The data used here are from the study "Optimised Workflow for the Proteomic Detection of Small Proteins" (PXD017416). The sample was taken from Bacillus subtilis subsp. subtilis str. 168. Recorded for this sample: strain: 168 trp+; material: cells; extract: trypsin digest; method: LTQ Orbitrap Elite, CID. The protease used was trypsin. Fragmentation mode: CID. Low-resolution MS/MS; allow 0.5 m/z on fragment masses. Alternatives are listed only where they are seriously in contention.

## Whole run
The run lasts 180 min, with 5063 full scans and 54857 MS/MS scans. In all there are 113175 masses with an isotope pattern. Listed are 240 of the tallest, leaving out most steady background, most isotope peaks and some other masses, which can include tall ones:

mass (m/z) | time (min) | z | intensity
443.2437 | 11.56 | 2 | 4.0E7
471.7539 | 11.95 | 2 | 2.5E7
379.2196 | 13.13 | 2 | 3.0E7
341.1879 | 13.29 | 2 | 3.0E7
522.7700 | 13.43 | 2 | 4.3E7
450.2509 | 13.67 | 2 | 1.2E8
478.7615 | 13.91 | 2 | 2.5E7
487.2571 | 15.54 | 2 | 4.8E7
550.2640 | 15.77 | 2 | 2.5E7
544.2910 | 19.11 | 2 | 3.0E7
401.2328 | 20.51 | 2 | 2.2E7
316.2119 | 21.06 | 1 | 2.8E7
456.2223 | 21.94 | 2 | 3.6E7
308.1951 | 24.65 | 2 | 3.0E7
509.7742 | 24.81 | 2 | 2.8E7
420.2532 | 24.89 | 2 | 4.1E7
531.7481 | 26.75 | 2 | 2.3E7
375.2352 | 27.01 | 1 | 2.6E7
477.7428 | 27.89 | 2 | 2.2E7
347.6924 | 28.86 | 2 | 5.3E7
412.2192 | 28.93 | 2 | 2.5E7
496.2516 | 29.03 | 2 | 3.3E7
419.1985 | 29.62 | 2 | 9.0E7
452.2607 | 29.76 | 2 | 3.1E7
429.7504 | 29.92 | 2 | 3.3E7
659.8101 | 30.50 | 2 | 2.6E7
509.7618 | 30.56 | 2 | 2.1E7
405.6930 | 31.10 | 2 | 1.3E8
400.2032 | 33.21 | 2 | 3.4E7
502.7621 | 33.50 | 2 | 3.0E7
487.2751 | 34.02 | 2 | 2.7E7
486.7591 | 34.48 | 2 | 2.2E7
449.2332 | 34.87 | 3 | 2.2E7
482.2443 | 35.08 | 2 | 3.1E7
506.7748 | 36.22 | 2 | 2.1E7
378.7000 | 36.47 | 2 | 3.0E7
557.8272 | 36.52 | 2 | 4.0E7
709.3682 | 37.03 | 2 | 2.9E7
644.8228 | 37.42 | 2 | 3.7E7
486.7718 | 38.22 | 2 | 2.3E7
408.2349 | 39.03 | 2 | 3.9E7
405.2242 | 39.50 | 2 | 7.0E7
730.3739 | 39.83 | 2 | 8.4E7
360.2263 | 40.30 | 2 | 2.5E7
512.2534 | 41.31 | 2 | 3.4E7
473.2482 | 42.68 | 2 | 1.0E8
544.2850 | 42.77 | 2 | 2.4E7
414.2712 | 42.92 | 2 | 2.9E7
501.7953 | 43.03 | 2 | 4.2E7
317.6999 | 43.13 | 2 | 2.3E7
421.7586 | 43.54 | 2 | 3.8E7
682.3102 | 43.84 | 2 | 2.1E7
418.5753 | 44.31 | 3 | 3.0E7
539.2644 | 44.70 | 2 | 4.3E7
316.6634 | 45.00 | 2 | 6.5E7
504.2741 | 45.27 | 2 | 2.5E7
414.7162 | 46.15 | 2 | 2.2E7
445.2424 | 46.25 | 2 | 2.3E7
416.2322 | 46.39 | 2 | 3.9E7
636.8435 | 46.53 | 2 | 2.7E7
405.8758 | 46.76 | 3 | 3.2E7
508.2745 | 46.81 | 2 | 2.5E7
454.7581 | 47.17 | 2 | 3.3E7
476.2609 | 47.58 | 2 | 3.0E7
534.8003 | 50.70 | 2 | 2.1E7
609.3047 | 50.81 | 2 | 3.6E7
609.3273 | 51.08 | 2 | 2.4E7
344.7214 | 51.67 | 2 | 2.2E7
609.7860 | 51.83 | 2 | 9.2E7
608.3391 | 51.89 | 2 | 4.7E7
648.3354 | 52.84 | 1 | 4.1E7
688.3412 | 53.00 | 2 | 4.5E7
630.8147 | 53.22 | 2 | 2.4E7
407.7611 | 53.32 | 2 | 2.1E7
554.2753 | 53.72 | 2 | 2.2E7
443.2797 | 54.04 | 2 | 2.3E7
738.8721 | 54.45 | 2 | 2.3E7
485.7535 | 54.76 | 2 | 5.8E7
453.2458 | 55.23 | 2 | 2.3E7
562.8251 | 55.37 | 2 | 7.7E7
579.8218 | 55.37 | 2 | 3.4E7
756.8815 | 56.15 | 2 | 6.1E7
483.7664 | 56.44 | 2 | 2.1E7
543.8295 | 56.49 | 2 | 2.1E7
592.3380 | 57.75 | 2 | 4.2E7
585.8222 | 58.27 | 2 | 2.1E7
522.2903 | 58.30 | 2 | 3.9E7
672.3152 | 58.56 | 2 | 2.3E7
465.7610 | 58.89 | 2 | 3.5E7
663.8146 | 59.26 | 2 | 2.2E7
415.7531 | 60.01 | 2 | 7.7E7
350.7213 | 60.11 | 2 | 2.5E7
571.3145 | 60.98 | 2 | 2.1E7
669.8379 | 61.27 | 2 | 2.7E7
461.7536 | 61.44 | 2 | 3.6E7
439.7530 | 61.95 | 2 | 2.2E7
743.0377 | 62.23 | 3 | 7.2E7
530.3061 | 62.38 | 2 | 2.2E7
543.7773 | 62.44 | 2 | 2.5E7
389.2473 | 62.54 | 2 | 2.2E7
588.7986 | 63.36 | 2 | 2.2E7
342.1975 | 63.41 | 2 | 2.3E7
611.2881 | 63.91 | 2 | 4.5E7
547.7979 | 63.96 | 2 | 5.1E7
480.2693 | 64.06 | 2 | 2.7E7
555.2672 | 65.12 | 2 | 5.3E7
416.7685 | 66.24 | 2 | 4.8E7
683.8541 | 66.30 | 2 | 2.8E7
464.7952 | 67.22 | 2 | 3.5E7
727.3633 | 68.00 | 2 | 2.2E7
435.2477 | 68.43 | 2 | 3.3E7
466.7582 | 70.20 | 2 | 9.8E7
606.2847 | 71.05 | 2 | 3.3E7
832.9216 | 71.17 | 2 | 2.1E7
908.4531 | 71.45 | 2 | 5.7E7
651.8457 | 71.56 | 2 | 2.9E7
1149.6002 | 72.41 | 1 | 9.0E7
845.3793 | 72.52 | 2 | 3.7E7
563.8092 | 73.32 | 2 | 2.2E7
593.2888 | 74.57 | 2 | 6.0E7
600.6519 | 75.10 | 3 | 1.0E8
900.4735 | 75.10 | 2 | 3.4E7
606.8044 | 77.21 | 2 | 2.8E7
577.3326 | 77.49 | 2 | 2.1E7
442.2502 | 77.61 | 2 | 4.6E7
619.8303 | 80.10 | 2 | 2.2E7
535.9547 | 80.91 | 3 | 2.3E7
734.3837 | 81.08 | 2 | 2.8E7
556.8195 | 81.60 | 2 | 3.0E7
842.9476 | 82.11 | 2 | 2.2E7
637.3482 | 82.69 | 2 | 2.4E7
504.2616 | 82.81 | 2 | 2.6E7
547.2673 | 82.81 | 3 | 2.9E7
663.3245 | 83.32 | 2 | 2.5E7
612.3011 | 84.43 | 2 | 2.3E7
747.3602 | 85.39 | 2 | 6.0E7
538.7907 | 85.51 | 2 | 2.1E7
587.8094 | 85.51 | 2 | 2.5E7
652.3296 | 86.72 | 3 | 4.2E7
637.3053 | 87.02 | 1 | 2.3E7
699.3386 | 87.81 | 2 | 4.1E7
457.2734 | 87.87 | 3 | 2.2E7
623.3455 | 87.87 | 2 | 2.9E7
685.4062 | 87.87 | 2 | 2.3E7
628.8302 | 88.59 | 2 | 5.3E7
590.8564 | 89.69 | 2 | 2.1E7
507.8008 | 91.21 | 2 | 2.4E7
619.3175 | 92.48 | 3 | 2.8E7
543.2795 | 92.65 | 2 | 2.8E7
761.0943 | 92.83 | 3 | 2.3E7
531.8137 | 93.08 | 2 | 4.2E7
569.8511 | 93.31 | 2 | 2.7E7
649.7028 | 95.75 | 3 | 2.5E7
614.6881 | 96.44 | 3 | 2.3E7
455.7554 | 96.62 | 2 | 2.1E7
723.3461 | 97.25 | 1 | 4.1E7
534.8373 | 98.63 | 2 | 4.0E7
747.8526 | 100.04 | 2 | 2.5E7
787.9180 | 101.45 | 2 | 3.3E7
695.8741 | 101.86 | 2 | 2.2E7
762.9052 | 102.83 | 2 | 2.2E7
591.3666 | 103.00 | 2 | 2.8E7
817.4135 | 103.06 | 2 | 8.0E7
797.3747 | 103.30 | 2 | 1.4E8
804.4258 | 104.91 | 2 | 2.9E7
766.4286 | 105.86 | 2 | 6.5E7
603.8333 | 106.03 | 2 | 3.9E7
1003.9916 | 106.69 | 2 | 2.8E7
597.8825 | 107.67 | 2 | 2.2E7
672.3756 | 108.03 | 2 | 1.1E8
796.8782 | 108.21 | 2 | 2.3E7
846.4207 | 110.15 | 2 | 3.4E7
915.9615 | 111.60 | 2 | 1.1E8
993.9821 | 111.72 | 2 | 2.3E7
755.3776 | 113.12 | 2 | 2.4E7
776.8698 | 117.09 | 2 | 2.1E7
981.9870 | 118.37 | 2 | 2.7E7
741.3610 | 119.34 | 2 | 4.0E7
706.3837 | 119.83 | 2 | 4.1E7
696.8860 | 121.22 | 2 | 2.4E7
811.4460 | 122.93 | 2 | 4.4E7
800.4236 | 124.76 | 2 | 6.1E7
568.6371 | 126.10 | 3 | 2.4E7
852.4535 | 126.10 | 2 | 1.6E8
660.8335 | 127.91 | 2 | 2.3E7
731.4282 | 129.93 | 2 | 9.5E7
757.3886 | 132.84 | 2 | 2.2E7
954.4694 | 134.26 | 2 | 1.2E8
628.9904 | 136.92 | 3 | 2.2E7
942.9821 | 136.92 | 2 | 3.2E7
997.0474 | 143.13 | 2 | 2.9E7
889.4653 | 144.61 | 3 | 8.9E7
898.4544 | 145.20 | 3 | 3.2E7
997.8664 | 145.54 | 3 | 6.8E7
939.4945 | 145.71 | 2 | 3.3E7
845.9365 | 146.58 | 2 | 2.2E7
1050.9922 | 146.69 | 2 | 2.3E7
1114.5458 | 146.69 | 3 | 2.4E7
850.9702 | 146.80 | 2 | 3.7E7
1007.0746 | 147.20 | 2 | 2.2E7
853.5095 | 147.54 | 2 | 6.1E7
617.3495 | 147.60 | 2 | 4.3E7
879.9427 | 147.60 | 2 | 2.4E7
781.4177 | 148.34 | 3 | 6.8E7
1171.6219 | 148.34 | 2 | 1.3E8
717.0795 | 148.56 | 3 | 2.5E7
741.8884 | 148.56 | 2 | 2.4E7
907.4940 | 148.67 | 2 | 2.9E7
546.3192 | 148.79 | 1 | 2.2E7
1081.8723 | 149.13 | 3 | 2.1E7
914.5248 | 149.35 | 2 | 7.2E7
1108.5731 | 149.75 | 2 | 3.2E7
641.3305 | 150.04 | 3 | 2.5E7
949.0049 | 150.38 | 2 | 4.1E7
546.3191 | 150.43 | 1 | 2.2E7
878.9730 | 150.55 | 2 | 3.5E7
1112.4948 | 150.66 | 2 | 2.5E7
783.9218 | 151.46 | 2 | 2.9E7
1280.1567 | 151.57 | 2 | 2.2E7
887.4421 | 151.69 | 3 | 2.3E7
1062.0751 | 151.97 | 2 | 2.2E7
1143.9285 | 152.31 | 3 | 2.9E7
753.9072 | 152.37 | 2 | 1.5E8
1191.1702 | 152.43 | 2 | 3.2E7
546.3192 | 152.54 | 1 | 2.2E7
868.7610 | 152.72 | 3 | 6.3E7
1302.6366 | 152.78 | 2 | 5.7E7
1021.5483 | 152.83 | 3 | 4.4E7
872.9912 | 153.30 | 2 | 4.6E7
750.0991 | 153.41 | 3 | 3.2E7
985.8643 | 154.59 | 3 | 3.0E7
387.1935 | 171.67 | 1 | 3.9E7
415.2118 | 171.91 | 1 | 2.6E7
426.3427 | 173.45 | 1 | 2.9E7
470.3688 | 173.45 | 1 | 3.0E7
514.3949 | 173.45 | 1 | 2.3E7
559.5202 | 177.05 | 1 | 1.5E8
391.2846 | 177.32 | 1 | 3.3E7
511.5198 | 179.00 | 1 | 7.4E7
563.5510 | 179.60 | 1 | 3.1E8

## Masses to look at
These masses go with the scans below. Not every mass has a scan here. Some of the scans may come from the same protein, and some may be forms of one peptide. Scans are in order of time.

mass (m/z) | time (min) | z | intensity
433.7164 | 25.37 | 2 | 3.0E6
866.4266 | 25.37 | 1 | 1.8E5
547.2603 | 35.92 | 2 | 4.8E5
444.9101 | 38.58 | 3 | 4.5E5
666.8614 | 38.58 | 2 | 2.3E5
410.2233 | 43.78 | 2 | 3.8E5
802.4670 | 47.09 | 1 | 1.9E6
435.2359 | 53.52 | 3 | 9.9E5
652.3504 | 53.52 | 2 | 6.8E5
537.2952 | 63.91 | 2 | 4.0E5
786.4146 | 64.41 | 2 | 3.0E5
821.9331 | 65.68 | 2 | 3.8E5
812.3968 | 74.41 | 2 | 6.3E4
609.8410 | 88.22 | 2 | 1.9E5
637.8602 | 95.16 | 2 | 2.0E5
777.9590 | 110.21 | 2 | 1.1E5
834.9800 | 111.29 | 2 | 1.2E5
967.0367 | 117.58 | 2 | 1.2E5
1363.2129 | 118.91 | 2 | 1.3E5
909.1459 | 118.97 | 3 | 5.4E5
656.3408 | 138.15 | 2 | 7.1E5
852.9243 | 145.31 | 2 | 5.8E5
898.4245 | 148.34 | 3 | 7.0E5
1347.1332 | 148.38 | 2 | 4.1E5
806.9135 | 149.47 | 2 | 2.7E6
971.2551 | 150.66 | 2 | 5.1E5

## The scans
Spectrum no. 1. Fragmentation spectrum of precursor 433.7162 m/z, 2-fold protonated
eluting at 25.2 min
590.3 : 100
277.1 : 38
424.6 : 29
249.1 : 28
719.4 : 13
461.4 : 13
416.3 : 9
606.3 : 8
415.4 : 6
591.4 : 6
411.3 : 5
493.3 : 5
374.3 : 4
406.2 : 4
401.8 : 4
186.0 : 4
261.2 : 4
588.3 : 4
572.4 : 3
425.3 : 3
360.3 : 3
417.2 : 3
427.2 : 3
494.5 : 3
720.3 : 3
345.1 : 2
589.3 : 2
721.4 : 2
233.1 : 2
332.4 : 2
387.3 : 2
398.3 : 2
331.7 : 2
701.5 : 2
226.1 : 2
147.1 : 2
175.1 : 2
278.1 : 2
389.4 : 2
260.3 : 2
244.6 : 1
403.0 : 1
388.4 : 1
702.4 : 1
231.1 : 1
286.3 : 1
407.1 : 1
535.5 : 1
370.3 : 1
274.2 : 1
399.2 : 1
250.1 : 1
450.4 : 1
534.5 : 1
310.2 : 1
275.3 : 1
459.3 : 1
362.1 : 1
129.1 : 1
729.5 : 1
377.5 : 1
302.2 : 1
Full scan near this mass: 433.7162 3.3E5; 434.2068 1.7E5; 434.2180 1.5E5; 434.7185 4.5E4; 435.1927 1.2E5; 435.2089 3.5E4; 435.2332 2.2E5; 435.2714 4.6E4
Peptide call: FEESINK (confident)
From: Malonyl CoA-acyl carrier protein transacylase (fabD, P71019)
Fragment ions: 249.1 = a2, 261.2 = y2, 277.1 = b2, 360.3 = y6++, 374.3 = y3, 406.2 = b3, 407.1 = b3 iso1, 424.6 = parent-H2O++, 461.4 = y4, 493.3 = b4, 572.4 = y5-H2O, 588.3 = b5-H2O, 590.3 = y5, 591.4 = y5 iso1, 606.3 = b5, 719.4 = y6, 720.3 = b6

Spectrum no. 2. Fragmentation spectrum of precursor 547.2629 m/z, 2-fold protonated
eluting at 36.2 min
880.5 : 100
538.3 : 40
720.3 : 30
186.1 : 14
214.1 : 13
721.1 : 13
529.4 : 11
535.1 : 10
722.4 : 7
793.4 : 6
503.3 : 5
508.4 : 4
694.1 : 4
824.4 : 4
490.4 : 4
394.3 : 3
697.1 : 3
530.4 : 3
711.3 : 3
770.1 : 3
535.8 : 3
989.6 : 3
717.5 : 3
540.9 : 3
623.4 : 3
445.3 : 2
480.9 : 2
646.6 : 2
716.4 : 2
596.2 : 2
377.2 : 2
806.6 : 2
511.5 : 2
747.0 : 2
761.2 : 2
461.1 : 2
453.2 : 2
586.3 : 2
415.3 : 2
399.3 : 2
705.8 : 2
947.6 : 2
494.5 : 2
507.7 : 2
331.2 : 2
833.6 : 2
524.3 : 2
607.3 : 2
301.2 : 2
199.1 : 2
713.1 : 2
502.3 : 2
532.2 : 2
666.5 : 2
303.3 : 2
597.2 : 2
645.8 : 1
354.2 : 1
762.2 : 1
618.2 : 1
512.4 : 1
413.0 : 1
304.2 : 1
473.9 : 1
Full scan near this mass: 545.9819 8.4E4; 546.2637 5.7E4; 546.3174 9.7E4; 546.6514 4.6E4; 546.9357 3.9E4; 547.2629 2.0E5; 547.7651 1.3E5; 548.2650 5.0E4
Peptide call: NVSADVMTEK (confident)
From: Malonyl CoA-acyl carrier protein transacylase (fabD, P71019)
Fragment ions: 186.1 = a2, 214.1 = b2, 377.2 = y3, 508.4 = y4, 538.3 = parent-H2O++, 717.5 = b7, 722.4 = y6, 793.4 = y7, 880.5 = y8

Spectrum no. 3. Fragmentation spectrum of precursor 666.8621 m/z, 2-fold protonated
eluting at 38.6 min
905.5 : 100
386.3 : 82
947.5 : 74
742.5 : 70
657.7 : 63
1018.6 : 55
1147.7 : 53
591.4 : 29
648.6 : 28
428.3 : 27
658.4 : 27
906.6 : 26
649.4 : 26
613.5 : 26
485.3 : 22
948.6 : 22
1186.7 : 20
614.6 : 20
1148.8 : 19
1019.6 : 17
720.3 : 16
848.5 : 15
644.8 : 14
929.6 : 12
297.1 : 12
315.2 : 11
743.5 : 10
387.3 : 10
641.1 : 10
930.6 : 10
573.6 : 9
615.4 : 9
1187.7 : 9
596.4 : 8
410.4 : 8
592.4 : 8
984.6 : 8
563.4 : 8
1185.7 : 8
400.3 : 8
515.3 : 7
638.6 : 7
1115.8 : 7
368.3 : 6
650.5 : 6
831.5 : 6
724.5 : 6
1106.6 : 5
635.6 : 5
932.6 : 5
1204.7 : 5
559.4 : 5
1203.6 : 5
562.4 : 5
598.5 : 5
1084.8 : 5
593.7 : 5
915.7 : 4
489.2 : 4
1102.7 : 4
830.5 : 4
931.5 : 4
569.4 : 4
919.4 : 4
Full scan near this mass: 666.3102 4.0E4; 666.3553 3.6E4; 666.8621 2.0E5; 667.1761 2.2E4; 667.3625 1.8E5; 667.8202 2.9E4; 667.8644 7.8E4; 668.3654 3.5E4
Peptide call: GKELYEQVPAAK (confident)
From: Malonyl CoA-acyl carrier protein transacylase (fabD, P71019)
Fragment ions: 297.1 = b3-H2O, 315.2 = b3, 368.3 = y4-H2O, 386.3 = y4, 387.3 = y4 iso1, 400.3 = a4, 410.4 = b4-H2O, 428.3 = b4, 485.3 = y5, 563.4 = a5, 591.4 = b5, 592.4 = b5 iso1, 596.4 = y6-NH3, 613.5 = y6, 638.6 = y11++, 657.7 = parent-H2O++, 720.3 = b6, 724.5 = y7-H2O, 742.5 = y7, 743.5 = y7 iso1, 830.5 = b7-H2O, 831.5 = b7-NH3, 848.5 = b7, 905.5 = y8, 906.6 = y8 iso1, 929.6 = b8-H2O, 947.5 = b8, 948.6 = b8 iso1, 1018.6 = y9, 1019.6 = y9 iso1, 1115.8 = b10, 1147.7 = y10, 1148.8 = y10 iso1, 1186.7 = b11, 1187.7 = b11 iso1

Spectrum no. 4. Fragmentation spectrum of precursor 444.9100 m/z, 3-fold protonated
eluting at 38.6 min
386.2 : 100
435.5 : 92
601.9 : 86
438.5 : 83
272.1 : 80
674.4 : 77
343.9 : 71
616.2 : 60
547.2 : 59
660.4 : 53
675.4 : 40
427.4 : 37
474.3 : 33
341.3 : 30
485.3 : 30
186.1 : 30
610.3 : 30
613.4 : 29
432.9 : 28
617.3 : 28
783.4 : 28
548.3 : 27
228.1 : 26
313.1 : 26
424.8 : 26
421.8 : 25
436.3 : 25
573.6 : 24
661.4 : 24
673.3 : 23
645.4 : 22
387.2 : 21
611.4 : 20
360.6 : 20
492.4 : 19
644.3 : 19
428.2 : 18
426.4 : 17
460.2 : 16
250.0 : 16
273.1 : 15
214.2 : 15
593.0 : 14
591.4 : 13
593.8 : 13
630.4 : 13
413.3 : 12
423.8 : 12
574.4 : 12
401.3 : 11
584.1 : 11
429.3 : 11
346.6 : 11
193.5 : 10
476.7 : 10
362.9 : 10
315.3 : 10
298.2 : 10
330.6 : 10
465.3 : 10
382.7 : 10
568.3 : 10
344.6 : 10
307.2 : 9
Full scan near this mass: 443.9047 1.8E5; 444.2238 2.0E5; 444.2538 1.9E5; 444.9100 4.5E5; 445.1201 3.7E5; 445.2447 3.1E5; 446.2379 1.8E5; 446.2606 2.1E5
The same neutral mass as scan 3, at another charge and at about the same time. The peaks in common include that scan's b5, y4, y5 and y6.
Peptide call: GKELYEQVPAAK (confident)
From: Malonyl CoA-acyl carrier protein transacylase (fabD, P71019)
Fragment ions: 186.1 = b2, 307.2 = y6++, 360.6 = b6++, 386.2 = y4, 387.2 = y4 iso1, 424.8 = b7++, 474.3 = b8++, 485.3 = y5, 591.4 = b5, 613.4 = y6

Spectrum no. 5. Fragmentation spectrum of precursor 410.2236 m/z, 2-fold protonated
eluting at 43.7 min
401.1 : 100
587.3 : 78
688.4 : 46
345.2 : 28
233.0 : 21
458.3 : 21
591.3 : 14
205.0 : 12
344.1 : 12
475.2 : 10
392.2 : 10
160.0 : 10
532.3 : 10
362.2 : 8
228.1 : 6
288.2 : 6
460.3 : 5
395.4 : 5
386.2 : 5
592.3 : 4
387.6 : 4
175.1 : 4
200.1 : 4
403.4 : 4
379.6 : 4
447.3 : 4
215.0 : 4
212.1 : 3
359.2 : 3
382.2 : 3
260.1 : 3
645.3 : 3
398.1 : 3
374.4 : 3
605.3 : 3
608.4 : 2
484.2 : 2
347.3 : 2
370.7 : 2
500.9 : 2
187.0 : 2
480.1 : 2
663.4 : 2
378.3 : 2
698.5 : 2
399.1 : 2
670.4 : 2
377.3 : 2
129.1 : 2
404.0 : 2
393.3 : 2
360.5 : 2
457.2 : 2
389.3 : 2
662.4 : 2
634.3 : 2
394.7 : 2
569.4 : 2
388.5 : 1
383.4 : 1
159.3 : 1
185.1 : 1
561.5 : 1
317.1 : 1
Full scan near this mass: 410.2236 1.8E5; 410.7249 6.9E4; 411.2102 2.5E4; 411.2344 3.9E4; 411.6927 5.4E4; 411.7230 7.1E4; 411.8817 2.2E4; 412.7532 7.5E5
Peptide call: MTELGIR (confident)
From: Cell shape determination protein RodZ (rodZ, A0A8I1WHD9)
Fragment ions: 175.1 = y1, 205.0 = a2, 215.0 = b2-H2O, 233.0 = b2, 288.2 = y2, 344.1 = b3-H2O, 345.2 = y3, 362.2 = b3, 401.1 = parent-H2O++, 458.3 = y4, 475.2 = b4, 532.3 = b5, 587.3 = y5, 645.3 = b6, 688.4 = y6

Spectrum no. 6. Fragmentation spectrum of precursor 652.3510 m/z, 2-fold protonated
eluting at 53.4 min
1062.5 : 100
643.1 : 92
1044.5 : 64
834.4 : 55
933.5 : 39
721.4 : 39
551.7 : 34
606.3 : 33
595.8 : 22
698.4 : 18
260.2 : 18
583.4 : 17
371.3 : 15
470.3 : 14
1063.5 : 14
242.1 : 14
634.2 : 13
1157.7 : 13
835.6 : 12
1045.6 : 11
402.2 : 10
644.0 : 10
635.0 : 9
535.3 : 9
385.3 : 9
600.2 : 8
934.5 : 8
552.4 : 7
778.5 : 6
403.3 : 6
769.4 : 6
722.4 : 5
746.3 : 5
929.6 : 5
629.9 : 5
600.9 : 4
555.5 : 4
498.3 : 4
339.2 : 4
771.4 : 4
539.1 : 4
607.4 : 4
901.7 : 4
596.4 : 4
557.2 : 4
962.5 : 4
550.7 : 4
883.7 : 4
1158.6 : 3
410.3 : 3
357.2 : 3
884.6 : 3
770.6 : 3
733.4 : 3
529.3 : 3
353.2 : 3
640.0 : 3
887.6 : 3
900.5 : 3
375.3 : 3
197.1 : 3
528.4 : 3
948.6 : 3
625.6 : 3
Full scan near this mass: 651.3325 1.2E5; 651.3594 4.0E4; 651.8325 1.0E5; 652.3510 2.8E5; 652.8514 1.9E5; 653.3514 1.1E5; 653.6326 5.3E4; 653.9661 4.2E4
Peptide call: LKEVLDAC[Carbamidomethyl]DIK (confident)
From: Malonyl CoA-acyl carrier protein transacylase (fabD, P71019)
Fragment ions: 242.1 = b2, 260.2 = y2, 353.2 = b3-H2O, 357.2 = y3-H2O, 371.3 = b3, 375.3 = y3, 385.3 = b7++, 470.3 = b4, 535.3 = y4, 583.4 = b5, 595.8 = y10++, 606.3 = y5, 607.4 = y5 iso1, 643.1 = parent-H2O++, 698.4 = b6, 721.4 = y6, 722.4 = y6 iso1, 769.4 = b7, 770.6 = b7 iso1, 834.4 = y7, 835.6 = y7 iso1, 929.6 = b8, 933.5 = y8, 934.5 = y8 iso1, 1044.5 = b9, 1045.6 = b9 iso1, 1062.5 = y9, 1063.5 = y9 iso1, 1157.7 = b10, 1158.6 = b10 iso1

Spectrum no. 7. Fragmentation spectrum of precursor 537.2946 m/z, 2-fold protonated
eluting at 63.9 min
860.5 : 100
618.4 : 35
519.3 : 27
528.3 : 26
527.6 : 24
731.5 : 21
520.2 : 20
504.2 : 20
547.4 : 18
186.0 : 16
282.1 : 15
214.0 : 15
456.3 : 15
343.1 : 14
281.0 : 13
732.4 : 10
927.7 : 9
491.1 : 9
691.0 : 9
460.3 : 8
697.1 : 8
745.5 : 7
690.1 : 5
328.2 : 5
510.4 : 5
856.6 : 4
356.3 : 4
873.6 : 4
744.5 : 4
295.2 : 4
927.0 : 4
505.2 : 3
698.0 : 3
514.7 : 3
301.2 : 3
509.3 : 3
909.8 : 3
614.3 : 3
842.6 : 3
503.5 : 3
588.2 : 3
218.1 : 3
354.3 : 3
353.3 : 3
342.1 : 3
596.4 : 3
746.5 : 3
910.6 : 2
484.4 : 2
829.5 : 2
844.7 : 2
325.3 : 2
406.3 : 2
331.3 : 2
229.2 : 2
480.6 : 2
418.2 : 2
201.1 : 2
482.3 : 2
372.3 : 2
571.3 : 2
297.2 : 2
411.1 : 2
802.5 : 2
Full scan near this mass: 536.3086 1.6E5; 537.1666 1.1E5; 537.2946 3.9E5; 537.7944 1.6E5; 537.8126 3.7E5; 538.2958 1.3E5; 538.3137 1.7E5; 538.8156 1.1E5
Peptide call: [Carbamidomethyl]-GVELASELAK (probable)
From: Malonyl CoA-acyl carrier protein transacylase (fabD, P71019)
Fragment ions: 186.0 = a2, 201.1 = y2-NH3, 214.0 = b2, 218.1 = y2, 325.3 = b3-H2O, 331.3 = y3, 343.1 = b3, 456.3 = b4, 460.3 = y4, 509.3 = b5-H2O, 528.3 = parent-H2O++, 547.4 = y5, 596.4 = b6-H2O, 614.3 = b6, 618.4 = y6, 731.5 = y7, 732.4 = y7 iso1, 856.6 = b8, 860.5 = y8, 927.7 = b9

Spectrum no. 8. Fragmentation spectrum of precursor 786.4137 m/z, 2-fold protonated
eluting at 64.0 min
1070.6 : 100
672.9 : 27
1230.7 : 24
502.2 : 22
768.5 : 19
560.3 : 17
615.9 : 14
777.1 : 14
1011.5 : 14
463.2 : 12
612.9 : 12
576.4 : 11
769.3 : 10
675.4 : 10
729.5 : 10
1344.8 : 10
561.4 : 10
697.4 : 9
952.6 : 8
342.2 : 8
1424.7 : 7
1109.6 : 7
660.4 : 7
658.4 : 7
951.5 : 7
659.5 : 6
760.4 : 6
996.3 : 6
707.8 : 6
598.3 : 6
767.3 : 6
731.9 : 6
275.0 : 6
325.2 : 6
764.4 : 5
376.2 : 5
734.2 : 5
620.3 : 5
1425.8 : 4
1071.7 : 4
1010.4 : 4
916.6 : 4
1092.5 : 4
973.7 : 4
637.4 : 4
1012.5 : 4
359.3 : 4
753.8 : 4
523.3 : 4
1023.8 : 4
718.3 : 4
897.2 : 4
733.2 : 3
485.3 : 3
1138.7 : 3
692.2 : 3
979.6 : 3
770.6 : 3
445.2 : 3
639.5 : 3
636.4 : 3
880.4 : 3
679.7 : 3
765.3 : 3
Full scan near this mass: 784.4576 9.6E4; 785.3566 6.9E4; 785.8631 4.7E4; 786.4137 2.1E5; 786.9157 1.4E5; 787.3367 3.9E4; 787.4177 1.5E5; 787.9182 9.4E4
Peptide call: NLNC[Carbamidomethyl]PGQIVISGTAK (confident)
From: Malonyl CoA-acyl carrier protein transacylase (fabD, P71019)
Fragment ions: 325.2 = b3-NH3, 342.2 = b3, 359.3 = y4-NH3, 376.2 = y4, 445.2 = y5-H2O, 463.2 = y5, 485.3 = b4-NH3, 502.2 = b4, 576.4 = y6, 615.9 = y12++, 658.4 = y7-NH3, 672.9 = y13++, 675.4 = y7, 729.5 = y14++, 767.3 = b7-NH3, 880.4 = b8-NH3, 916.6 = y9, 973.7 = y10, 1070.6 = y11, 1071.7 = y11 iso1, 1092.5 = b10-NH3, 1109.6 = b10, 1230.7 = y12, 1344.8 = y13, 1425.8 = b14

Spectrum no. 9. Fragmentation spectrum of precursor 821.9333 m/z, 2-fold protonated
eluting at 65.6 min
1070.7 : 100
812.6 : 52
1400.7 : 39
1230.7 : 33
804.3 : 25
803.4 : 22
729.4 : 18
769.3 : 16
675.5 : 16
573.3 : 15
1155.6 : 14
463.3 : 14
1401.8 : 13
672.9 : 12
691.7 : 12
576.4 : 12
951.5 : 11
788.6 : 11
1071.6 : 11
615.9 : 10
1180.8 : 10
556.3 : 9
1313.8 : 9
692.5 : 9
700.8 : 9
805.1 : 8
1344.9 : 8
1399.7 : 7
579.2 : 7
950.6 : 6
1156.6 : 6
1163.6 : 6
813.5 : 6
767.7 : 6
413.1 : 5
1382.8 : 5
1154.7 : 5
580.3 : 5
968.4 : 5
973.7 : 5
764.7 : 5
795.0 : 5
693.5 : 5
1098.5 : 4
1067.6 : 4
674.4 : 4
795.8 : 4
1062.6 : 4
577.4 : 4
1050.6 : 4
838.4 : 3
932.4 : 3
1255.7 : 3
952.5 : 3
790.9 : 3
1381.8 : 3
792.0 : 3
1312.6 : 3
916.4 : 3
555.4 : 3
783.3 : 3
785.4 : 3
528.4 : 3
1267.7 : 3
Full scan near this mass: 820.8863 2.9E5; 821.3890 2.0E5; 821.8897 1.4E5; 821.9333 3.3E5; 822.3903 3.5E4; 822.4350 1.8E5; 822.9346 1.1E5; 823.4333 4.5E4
Compared with scan 8, the neutral mass is about 71.04 Da heavier. The peaks in common include that scan's y7, y10, y11, y12, y12++, y13, y13++ and y14++. Moved by the same mass: scan 8's b4 to 573.3 (b5 here), b10 to 1180.8 (b11 here).
Peptide call: ANLNC[Carbamidomethyl]PGQIVISGTAK (confident)
From: Malonyl CoA-acyl carrier protein transacylase (fabD, P71019)
Fragment ions: 463.3 = y5, 555.4 = b5-H2O, 556.3 = b5-NH3, 573.3 = b5, 576.4 = y6, 577.4 = y6 iso1, 615.9 = y12++, 672.9 = y13++, 675.5 = y7, 729.4 = y14++, 788.6 = y8, 812.6 = parent-H2O++, 838.4 = b8-NH3, 950.6 = b9-H2O, 951.5 = b9-NH3, 952.5 = b9-NH3 iso1, 968.4 = b9, 973.7 = y10, 1050.6 = b10-NH3, 1067.6 = b10, 1070.7 = y11, 1071.6 = y11 iso1, 1180.8 = b11, 1230.7 = y12, 1267.7 = b12, 1344.9 = y13

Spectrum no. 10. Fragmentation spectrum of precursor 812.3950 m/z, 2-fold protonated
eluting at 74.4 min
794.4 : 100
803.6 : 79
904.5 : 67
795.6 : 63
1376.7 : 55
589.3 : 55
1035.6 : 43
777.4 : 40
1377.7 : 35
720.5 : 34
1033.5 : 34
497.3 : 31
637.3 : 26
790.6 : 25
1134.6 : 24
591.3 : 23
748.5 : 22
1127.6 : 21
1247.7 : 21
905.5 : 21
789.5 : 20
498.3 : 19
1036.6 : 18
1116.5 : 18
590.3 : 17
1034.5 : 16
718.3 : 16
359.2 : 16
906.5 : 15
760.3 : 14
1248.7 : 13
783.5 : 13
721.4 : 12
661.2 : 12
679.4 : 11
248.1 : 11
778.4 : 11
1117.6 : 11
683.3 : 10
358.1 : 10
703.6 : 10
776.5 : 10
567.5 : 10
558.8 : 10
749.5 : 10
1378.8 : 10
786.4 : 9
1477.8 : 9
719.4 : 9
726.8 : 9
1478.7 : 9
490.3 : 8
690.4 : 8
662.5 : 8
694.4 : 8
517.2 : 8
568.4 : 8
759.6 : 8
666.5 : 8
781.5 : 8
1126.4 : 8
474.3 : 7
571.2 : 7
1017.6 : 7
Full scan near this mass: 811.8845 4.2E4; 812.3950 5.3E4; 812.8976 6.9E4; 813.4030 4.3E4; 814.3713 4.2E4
Peptide call: [Carbamidomethyl]-RLFDEADETLETK (possible)
From: Malonyl CoA-acyl carrier protein transacylase (fabD, P71019), if the peptide is right
Fragment ions: 359.2 = y3-H2O, 474.3 = b3, 490.3 = y4, 517.2 = b8++, 571.2 = b4-H2O, 589.3 = b4, 590.3 = b4 iso1, 591.3 = y5, 690.4 = a5, 718.3 = b5, 719.4 = b5 iso1, 720.5 = y6, 721.4 = y6 iso1, 789.5 = b6, 803.6 = parent-H2O++, 904.5 = b7, 905.5 = b7 iso1, 1017.6 = y9-H2O, 1033.5 = b8, 1034.5 = b8 iso1, 1035.6 = y9, 1036.6 = y9 iso1, 1116.5 = b9-H2O, 1134.6 = b9, 1247.7 = b10, 1248.7 = b10 iso1, 1376.7 = b11, 1377.7 = b11 iso1, 1477.8 = b12, 1478.7 = b12 iso1

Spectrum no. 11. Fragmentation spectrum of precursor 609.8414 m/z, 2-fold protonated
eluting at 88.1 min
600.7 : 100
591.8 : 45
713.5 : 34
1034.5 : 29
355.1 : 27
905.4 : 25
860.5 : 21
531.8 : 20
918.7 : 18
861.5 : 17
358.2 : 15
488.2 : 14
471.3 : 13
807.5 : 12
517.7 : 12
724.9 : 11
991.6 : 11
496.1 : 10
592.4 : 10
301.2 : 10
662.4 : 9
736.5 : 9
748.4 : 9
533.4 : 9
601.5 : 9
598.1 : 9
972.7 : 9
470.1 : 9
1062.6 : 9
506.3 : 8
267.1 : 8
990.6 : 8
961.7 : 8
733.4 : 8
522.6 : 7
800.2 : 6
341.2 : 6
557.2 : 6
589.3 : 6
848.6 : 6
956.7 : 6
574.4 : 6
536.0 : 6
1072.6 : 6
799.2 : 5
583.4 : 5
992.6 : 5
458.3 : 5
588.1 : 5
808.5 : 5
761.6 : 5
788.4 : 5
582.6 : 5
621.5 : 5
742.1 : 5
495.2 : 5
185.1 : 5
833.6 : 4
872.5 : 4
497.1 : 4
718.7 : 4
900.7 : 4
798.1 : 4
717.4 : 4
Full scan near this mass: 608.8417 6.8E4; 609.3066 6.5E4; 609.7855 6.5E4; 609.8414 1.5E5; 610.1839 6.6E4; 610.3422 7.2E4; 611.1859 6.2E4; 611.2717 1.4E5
Peptide call: GVTTFIEIGPGK (confident)
From: Malonyl CoA-acyl carrier protein transacylase (fabD, P71019)
Fragment ions: 301.2 = y3, 358.2 = y4, 471.3 = y5, 506.3 = b5, 531.8 = y10++, 583.4 = y6-NH3, 600.7 = parent-H2O++, 713.5 = y7, 748.4 = b7, 860.5 = y8, 918.7 = b9, 961.7 = y9, 1062.6 = y10, 1072.6 = b11

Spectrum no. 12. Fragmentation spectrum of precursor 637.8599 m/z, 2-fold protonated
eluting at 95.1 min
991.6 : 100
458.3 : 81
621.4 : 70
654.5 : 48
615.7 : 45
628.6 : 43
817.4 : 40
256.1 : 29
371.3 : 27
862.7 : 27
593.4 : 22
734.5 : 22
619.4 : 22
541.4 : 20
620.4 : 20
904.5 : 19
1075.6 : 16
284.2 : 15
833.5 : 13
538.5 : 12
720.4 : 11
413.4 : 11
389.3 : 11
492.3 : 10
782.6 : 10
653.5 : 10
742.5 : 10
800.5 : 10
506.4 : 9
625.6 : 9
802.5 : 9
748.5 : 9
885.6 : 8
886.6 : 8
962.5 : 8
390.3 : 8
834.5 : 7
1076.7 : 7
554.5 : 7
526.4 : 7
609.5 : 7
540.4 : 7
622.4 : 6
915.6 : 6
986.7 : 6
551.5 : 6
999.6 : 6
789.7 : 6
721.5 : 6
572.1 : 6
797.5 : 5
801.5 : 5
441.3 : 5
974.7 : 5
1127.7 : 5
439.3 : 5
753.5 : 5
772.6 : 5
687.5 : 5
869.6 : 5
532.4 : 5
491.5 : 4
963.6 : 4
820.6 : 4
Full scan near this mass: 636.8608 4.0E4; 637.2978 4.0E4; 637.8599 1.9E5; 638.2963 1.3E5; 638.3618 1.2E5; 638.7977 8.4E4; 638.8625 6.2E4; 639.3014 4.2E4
Peptide call: [Carbamidomethyl]-LIEQLYSPVR (likely)
From: Malonyl CoA-acyl carrier protein transacylase (fabD, P71019), if the peptide is right
Fragment ions: 256.1 = y2-H2O or a2, 284.2 = b2, 371.3 = y3, 413.4 = b3, 441.3 = y4-NH3, 458.3 = y4, 541.4 = b4, 621.4 = y5, 622.4 = y5 iso1, 628.6 = parent-H2O++, 654.5 = b5, 734.5 = y6, 800.5 = b6-NH3, 801.5 = b6-NH3 iso1, 817.4 = b6, 862.7 = y7, 904.5 = b7, 991.6 = y8

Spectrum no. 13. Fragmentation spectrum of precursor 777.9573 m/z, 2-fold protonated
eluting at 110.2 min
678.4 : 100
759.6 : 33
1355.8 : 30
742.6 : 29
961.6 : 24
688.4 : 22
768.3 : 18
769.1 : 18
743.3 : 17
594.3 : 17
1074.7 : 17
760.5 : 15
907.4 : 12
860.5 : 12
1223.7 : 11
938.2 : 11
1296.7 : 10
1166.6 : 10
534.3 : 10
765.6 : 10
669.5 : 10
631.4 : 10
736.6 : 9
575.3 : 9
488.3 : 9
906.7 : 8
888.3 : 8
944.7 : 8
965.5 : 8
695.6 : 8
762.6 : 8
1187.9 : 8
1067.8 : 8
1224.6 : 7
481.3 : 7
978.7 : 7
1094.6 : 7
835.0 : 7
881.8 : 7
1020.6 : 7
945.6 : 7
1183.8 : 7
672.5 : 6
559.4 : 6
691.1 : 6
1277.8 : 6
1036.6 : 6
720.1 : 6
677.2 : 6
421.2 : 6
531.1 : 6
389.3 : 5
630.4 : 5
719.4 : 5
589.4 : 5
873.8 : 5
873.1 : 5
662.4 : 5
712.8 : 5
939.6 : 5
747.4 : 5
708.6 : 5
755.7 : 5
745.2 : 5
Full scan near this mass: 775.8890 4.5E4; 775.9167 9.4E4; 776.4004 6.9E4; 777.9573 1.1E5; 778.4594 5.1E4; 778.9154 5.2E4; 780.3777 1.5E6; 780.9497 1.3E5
Peptide call: AQPALLTTSIAVLEK (confident)
From: Malonyl CoA-acyl carrier protein transacylase (fabD, P71019)
Fragment ions: 389.3 = y3, 481.3 = b5, 488.3 = y4, 559.4 = y5, 594.3 = b6, 669.5 = y13-H2O++, 672.5 = y6, 678.4 = y13++ or b7-NH3, 742.6 = y14++, 759.6 = y7, 760.5 = y7 iso1, 860.5 = y8, 961.6 = y9, 978.7 = b10-H2O, 1074.7 = y10, 1166.6 = b12, 1187.9 = y11, 1355.8 = y13

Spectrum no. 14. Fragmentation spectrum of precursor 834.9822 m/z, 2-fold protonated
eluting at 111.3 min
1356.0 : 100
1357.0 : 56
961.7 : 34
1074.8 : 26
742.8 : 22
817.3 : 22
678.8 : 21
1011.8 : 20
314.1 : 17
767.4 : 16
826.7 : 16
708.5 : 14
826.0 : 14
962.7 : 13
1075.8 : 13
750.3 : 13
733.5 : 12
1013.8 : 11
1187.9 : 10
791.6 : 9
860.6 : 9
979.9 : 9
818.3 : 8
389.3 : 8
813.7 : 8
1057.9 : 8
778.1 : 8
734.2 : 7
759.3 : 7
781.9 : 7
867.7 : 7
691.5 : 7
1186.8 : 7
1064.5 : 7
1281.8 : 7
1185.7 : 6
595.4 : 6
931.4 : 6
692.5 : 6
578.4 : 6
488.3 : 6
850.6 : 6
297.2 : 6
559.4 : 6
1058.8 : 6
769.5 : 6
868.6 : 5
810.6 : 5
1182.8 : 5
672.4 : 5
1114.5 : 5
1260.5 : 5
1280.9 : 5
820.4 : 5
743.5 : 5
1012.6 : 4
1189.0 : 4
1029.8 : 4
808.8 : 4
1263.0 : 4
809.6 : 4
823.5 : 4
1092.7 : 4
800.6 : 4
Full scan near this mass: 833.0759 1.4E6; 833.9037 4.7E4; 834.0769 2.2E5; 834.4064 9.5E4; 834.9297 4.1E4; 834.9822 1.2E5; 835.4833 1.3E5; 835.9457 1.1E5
Relative to scan 13, this peptide measures about 114.05 Da heavier. Shared peaks include scan 13's y5, y6, y8, y9, y10, y11, y13 and y14++. Moved by the same mass: that scan's b5 to 595.4 (b6 here), b6 to 708.5 (b7 here), b12 to 1280.9 (b13 here).
Peptide call: NAQPALLTTSIAVLEK (confident)
From: Malonyl CoA-acyl carrier protein transacylase (fabD, P71019)
Fragment ions: 297.2 = b3-NH3, 314.1 = b3, 389.3 = y3, 488.3 = y4, 559.4 = y5, 578.4 = b6-NH3, 595.4 = b6, 672.4 = y6, 678.8 = y13++, 691.5 = b7-NH3, 708.5 = b7, 742.8 = y14++, 778.1 = y15++, 791.6 = b8-H2O, 826.0 = parent-H2O++, 860.6 = y8, 961.7 = y9, 962.7 = y9 iso1, 1074.8 = y10, 1075.8 = y10 iso1, 1092.7 = b11-H2O, 1187.9 = y11, 1189.0 = y11 iso1, 1280.9 = b13, 1356.0 = y13, 1357.0 = y13 iso1

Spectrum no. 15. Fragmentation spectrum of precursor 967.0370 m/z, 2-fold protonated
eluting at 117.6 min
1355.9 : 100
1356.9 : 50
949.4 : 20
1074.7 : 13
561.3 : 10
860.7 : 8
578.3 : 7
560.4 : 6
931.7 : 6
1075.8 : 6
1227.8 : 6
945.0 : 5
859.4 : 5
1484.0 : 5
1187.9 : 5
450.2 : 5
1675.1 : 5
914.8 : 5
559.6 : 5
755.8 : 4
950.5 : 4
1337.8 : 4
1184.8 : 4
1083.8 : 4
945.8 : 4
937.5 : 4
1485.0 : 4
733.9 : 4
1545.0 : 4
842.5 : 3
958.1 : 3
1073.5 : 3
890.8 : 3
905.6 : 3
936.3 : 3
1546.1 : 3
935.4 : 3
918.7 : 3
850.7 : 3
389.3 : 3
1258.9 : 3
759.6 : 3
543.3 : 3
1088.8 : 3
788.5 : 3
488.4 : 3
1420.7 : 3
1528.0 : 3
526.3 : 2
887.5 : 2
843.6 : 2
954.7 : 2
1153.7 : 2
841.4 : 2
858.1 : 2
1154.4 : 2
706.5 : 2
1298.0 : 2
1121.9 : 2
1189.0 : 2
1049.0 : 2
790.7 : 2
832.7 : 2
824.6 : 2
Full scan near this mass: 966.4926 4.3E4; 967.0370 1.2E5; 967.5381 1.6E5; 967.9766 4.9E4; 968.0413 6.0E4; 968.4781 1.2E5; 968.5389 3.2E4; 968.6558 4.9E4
Compared with scan 14, this peptide measures about 264.11 Da heavier. Recurring here: scan 14's y3, y4, y5, y8, y10, y11 and y13. Shifted by that mass: scan 14's b3 to 578.3 (b5 here), b6 to 859.4 (b8 here), b13 to 1545.0 (b15 here).
Peptide call: TYNAQPALLTTSIAVLEK (confident)
From: Malonyl CoA-acyl carrier protein transacylase (fabD, P71019)
Fragment ions: 389.3 = y3, 450.2 = b4, 488.4 = y4, 559.6 = y5, 560.4 = b5-H2O, 561.3 = b5-NH3, 578.3 = b5, 759.6 = y7, 841.4 = b8-H2O, 859.4 = b8, 860.7 = y8, 954.7 = b9-H2O, 958.1 = parent-H2O++, 1074.7 = y10, 1075.8 = y10 iso1, 1187.9 = y11, 1189.0 = y11 iso1, 1258.9 = y12, 1337.8 = y13-H2O, 1355.9 = y13, 1356.9 = y13 iso1, 1484.0 = y14, 1485.0 = y14 iso1, 1528.0 = b15-NH3, 1545.0 = b15, 1546.1 = b15 iso1

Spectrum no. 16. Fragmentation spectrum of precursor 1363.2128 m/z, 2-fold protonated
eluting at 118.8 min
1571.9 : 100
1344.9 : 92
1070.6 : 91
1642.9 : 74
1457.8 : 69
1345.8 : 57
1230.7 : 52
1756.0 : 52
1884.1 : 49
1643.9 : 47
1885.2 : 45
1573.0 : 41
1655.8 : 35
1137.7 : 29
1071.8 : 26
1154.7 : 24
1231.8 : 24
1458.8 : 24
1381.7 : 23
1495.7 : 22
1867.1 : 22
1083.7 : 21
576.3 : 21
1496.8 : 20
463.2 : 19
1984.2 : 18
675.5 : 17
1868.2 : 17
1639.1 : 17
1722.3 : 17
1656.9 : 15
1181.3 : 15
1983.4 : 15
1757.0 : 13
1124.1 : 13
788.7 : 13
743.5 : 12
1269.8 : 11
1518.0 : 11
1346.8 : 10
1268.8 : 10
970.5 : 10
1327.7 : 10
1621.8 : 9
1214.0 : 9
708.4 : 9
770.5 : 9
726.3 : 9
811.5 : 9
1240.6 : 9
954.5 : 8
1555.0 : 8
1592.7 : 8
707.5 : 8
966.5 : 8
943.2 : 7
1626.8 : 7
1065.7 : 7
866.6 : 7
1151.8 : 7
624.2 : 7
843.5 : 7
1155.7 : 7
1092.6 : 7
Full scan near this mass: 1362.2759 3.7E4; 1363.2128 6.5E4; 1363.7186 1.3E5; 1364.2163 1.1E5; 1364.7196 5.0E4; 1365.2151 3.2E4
Relative to scan 9, the neutral mass is about 1082.56 Da heavier. Recurring here: scan 9's y5, y6, y7, y8, y11, y12 and y13. Moved by the same mass: scan 9's b5 to 1655.8 (b15 here).
Peptide call: VTEEGNLVQLANLNC[Carbamidomethyl]PGQIVISGTAK (confident)
From: Malonyl CoA-acyl carrier protein transacylase (fabD, P71019)
Fragment ions: 463.2 = y5, 576.3 = y6, 675.5 = y7, 726.3 = b7-NH3, 743.5 = b7, 770.5 = y8-H2O, 788.7 = y8, 970.5 = b9, 1065.7 = b10-H2O, 1070.6 = y11, 1071.8 = y11 iso1, 1083.7 = b10, 1137.7 = b11-NH3, 1154.7 = b11, 1155.7 = b11 iso1, 1230.7 = y12, 1231.8 = y12 iso1, 1240.6 = a12, 1268.8 = b12, 1327.7 = y13-NH3, 1344.9 = y13, 1345.8 = y13 iso1, 1381.7 = b13, 1457.8 = y14, 1458.8 = y14 iso1, 1495.7 = b14, 1496.8 = b14 iso1, 1571.9 = y15, 1573.0 = y15 iso1, 1642.9 = y16, 1643.9 = y16 iso1, 1655.8 = b15, 1656.9 = b15 iso1, 1756.0 = y17, 1757.0 = y17 iso1, 1867.1 = y18-NH3, 1868.2 = y18-NH3 iso1, 1884.1 = y18, 1885.2 = y18 iso1

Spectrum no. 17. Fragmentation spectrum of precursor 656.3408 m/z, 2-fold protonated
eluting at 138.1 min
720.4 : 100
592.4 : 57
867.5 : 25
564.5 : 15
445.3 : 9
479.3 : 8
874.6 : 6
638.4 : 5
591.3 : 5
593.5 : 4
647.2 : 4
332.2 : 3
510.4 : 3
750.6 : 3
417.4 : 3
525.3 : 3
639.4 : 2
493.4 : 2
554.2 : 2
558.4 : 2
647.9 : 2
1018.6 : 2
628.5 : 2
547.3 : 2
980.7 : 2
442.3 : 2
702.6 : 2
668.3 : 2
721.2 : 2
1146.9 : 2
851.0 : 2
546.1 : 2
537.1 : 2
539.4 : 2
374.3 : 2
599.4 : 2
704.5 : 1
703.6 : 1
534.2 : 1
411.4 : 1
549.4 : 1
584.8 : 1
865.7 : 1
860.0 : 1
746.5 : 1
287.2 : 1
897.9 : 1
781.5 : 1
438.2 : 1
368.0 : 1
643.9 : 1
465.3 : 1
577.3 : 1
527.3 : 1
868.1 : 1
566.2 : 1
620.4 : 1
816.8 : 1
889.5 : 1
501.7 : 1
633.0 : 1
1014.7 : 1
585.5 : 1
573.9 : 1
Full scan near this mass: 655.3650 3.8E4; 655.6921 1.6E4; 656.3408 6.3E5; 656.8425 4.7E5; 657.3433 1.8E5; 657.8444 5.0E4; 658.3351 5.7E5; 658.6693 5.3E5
Peptide call: IAFLFPGQGSQF (confident)
From: Malonyl CoA-acyl carrier protein transacylase (fabD, P71019) (or a close relative)
Fragment ions: 332.2 = b3, 417.4 = a4, 445.3 = b4, 564.5 = a5, 592.4 = b5, 593.5 = b5 iso1, 720.4 = y7, 867.5 = y8, 874.6 = b8

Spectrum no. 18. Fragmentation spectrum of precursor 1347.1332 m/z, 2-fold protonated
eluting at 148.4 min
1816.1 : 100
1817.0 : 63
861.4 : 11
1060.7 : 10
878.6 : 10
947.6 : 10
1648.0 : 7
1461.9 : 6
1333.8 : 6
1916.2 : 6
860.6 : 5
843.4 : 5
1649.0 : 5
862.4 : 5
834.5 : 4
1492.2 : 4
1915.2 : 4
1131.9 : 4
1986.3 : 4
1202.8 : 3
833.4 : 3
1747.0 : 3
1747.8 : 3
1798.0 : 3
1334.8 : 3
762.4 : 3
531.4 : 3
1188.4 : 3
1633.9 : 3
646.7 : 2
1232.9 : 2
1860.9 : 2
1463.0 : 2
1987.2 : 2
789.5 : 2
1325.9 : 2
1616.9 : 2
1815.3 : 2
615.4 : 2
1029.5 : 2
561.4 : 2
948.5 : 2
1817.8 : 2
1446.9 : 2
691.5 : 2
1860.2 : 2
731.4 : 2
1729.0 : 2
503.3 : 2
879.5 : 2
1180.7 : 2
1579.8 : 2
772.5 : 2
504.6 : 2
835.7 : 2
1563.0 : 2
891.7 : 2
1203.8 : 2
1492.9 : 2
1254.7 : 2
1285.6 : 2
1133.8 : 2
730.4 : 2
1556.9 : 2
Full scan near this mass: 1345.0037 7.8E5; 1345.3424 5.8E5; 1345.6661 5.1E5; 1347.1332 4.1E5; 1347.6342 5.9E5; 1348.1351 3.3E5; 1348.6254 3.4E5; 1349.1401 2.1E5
Peptide call: GEFMNEAVPAGEGAMAAILGMDAEALK (confident)
From: Malonyl CoA-acyl carrier protein transacylase (fabD, P71019)
Fragment ions: 531.4 = y5, 561.4 = b5-H2O, 646.7 = y6, 762.4 = b7-NH3, 834.5 = y8, 835.7 = y8 iso1, 860.6 = b8-H2O, 861.4 = b8-NH3, 862.4 = b8-NH3 iso1, 878.6 = b8, 879.5 = b8 iso1, 947.6 = y9 or a9, 1060.7 = y10, 1131.9 = y11, 1202.8 = y12, 1203.8 = y12 iso1, 1232.9 = b12, 1333.8 = y13, 1334.8 = y13 iso1, 1461.9 = y15, 1463.0 = y15 iso1, 1616.9 = b17-NH3, 1633.9 = b17, 1648.0 = y17, 1649.0 = y17 iso1, 1729.0 = b18-H2O, 1747.0 = b18, 1747.8 = b18 iso1, 1798.0 = y19-H2O, 1816.1 = y19, 1817.0 = y19 iso1, 1915.2 = y20, 1916.2 = y20 iso1, 1986.3 = y21, 1987.2 = y21 iso1

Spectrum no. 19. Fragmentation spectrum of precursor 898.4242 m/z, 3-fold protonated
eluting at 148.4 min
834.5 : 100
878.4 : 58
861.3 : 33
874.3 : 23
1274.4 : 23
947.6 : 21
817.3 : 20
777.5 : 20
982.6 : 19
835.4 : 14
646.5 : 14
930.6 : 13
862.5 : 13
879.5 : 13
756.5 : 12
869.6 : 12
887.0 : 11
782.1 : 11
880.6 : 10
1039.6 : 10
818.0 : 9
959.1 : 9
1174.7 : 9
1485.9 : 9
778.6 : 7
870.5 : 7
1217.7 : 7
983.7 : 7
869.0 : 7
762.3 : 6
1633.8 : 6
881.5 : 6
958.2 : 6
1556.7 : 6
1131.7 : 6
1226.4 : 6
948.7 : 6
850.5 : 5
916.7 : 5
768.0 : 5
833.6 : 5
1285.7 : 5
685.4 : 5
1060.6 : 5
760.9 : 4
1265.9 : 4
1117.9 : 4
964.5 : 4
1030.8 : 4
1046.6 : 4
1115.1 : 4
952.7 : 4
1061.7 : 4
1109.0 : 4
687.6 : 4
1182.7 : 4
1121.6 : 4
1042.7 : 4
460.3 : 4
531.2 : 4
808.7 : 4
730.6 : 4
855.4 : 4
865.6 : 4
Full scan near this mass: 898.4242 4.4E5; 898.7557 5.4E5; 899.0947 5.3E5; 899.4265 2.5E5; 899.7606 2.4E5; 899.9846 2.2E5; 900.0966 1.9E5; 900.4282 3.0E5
The same neutral mass as scan 18, in a different charge state and at about the same time. Recurring here: scan 18's b8, b17, y6, y8, y10 and y11.
Peptide call: GEFMNEAVPAGEGAMAAILGMDAEALK (probable)
From: Malonyl CoA-acyl carrier protein transacylase (fabD, P71019)
Fragment ions: 460.3 = y4, 646.5 = y6, 762.3 = b7-NH3, 777.5 = y7, 778.6 = y7 iso1, 782.1 = b16++, 817.3 = b17++, 834.5 = y8, 835.4 = y8 iso1, 850.5 = a8, 874.3 = b18++, 878.4 = b8, 879.5 = b8 iso1, 930.6 = b19++, 947.6 = y9, 948.7 = y9 iso1, 958.2 = y20++, 959.1 = b20++, 1042.7 = y10-H2O, 1046.6 = b10, 1060.6 = y10, 1115.1 = y23++, 1131.7 = y11, 1217.7 = b25++, 1274.4 = b26++, 1633.8 = b17

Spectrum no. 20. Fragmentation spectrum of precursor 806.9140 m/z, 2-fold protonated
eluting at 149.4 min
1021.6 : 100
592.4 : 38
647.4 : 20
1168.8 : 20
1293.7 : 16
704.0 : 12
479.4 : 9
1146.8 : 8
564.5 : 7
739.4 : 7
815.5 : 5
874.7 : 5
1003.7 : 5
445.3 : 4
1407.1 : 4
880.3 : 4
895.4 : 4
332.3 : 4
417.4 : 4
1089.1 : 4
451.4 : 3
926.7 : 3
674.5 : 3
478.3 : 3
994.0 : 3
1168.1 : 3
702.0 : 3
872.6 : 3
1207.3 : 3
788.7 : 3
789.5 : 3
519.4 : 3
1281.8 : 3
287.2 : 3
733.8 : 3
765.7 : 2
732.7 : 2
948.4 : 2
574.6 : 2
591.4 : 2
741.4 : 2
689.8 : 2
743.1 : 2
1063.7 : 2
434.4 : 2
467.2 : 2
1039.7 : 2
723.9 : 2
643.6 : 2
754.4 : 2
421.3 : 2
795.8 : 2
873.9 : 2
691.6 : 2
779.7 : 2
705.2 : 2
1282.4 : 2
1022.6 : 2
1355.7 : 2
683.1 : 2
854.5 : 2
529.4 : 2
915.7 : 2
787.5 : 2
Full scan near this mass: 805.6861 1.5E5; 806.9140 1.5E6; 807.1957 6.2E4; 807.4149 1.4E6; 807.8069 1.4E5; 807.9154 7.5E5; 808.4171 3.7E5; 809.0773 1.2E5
Compared with scan 17, the neutral mass is about 301.15 Da heavier. The peaks in common include that scan's b3, b4 and b5. Shifted by that mass: that scan's y7 to 1021.6 (y10 here), y8 to 1168.8 (y11 here).
Peptide call: IAFLFPGQGSQFIGM (confident)
From: Malonyl CoA-acyl carrier protein transacylase (fabD, P71019)
Fragment ions: 332.3 = b3, 417.4 = a4, 445.3 = b4, 467.2 = y4, 564.5 = a5, 592.4 = b5, 739.4 = y7, 1021.6 = y10, 1022.6 = y10 iso1, 1146.8 = b11, 1168.8 = y11, 1281.8 = y12, 1293.7 = b12

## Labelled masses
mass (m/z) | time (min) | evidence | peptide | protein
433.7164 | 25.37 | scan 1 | FEESINK | fabD
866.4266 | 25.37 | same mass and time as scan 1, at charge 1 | FEESINK | fabD
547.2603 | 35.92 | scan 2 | NVSADVMTEK | fabD
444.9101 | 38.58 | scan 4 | GKELYEQVPAAK | fabD
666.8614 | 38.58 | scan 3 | GKELYEQVPAAK | fabD
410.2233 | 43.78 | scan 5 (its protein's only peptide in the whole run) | MTELGIR | rodZ (rests on one peptide)
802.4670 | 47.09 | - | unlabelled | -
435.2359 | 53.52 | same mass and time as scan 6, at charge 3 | LKEVLDAC[Carbamidomethyl]DIK | fabD
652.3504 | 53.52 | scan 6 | LKEVLDAC[Carbamidomethyl]DIK | fabD
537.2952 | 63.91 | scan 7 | [Carbamidomethyl]-GVELASELAK | fabD
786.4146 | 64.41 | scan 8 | NLNC[Carbamidomethyl]PGQIVISGTAK | fabD
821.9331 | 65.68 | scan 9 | ANLNC[Carbamidomethyl]PGQIVISGTAK | fabD
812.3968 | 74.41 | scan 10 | [Carbamidomethyl]-RLFDEADETLETK (uncertain) | fabD, if the peptide is right
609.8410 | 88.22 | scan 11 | GVTTFIEIGPGK | fabD
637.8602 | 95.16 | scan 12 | [Carbamidomethyl]-LIEQLYSPVR (uncertain) | fabD, if the peptide is right
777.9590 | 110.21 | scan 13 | AQPALLTTSIAVLEK | fabD
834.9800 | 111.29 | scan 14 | NAQPALLTTSIAVLEK | fabD
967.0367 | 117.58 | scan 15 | TYNAQPALLTTSIAVLEK | fabD
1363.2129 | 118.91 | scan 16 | VTEEGNLVQLANLNC[Carbamidomethyl]PGQIVISGTAK | fabD
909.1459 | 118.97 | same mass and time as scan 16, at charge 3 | VTEEGNLVQLANLNC[Carbamidomethyl]PGQIVISGTAK | fabD
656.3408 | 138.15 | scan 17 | IAFLFPGQGSQF | fabD (or a close relative)
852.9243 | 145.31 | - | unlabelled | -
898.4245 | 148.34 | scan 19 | GEFMNEAVPAGEGAMAAILGMDAEALK | fabD
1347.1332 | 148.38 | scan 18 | GEFMNEAVPAGEGAMAAILGMDAEALK | fabD
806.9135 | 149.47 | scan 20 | IAFLFPGQGSQFIGM | fabD
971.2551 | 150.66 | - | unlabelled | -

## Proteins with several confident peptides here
- Scans 1, 2, 3, 4, 6, 7, 8, 9, 11, 13, 14, 15, 16, 17, 18, 19 and 20: 15 peptides of Malonyl CoA-acyl carrier protein transacylase (fabD, P71019). These scans cover residues 4-30, 59-76, 117-143, 149-184, 212-222, 231-240, 257-263 and 268-279 of its 317 residues. 1 of the peptides could also come from a close relative. Scans 10 and 12 may belong here too.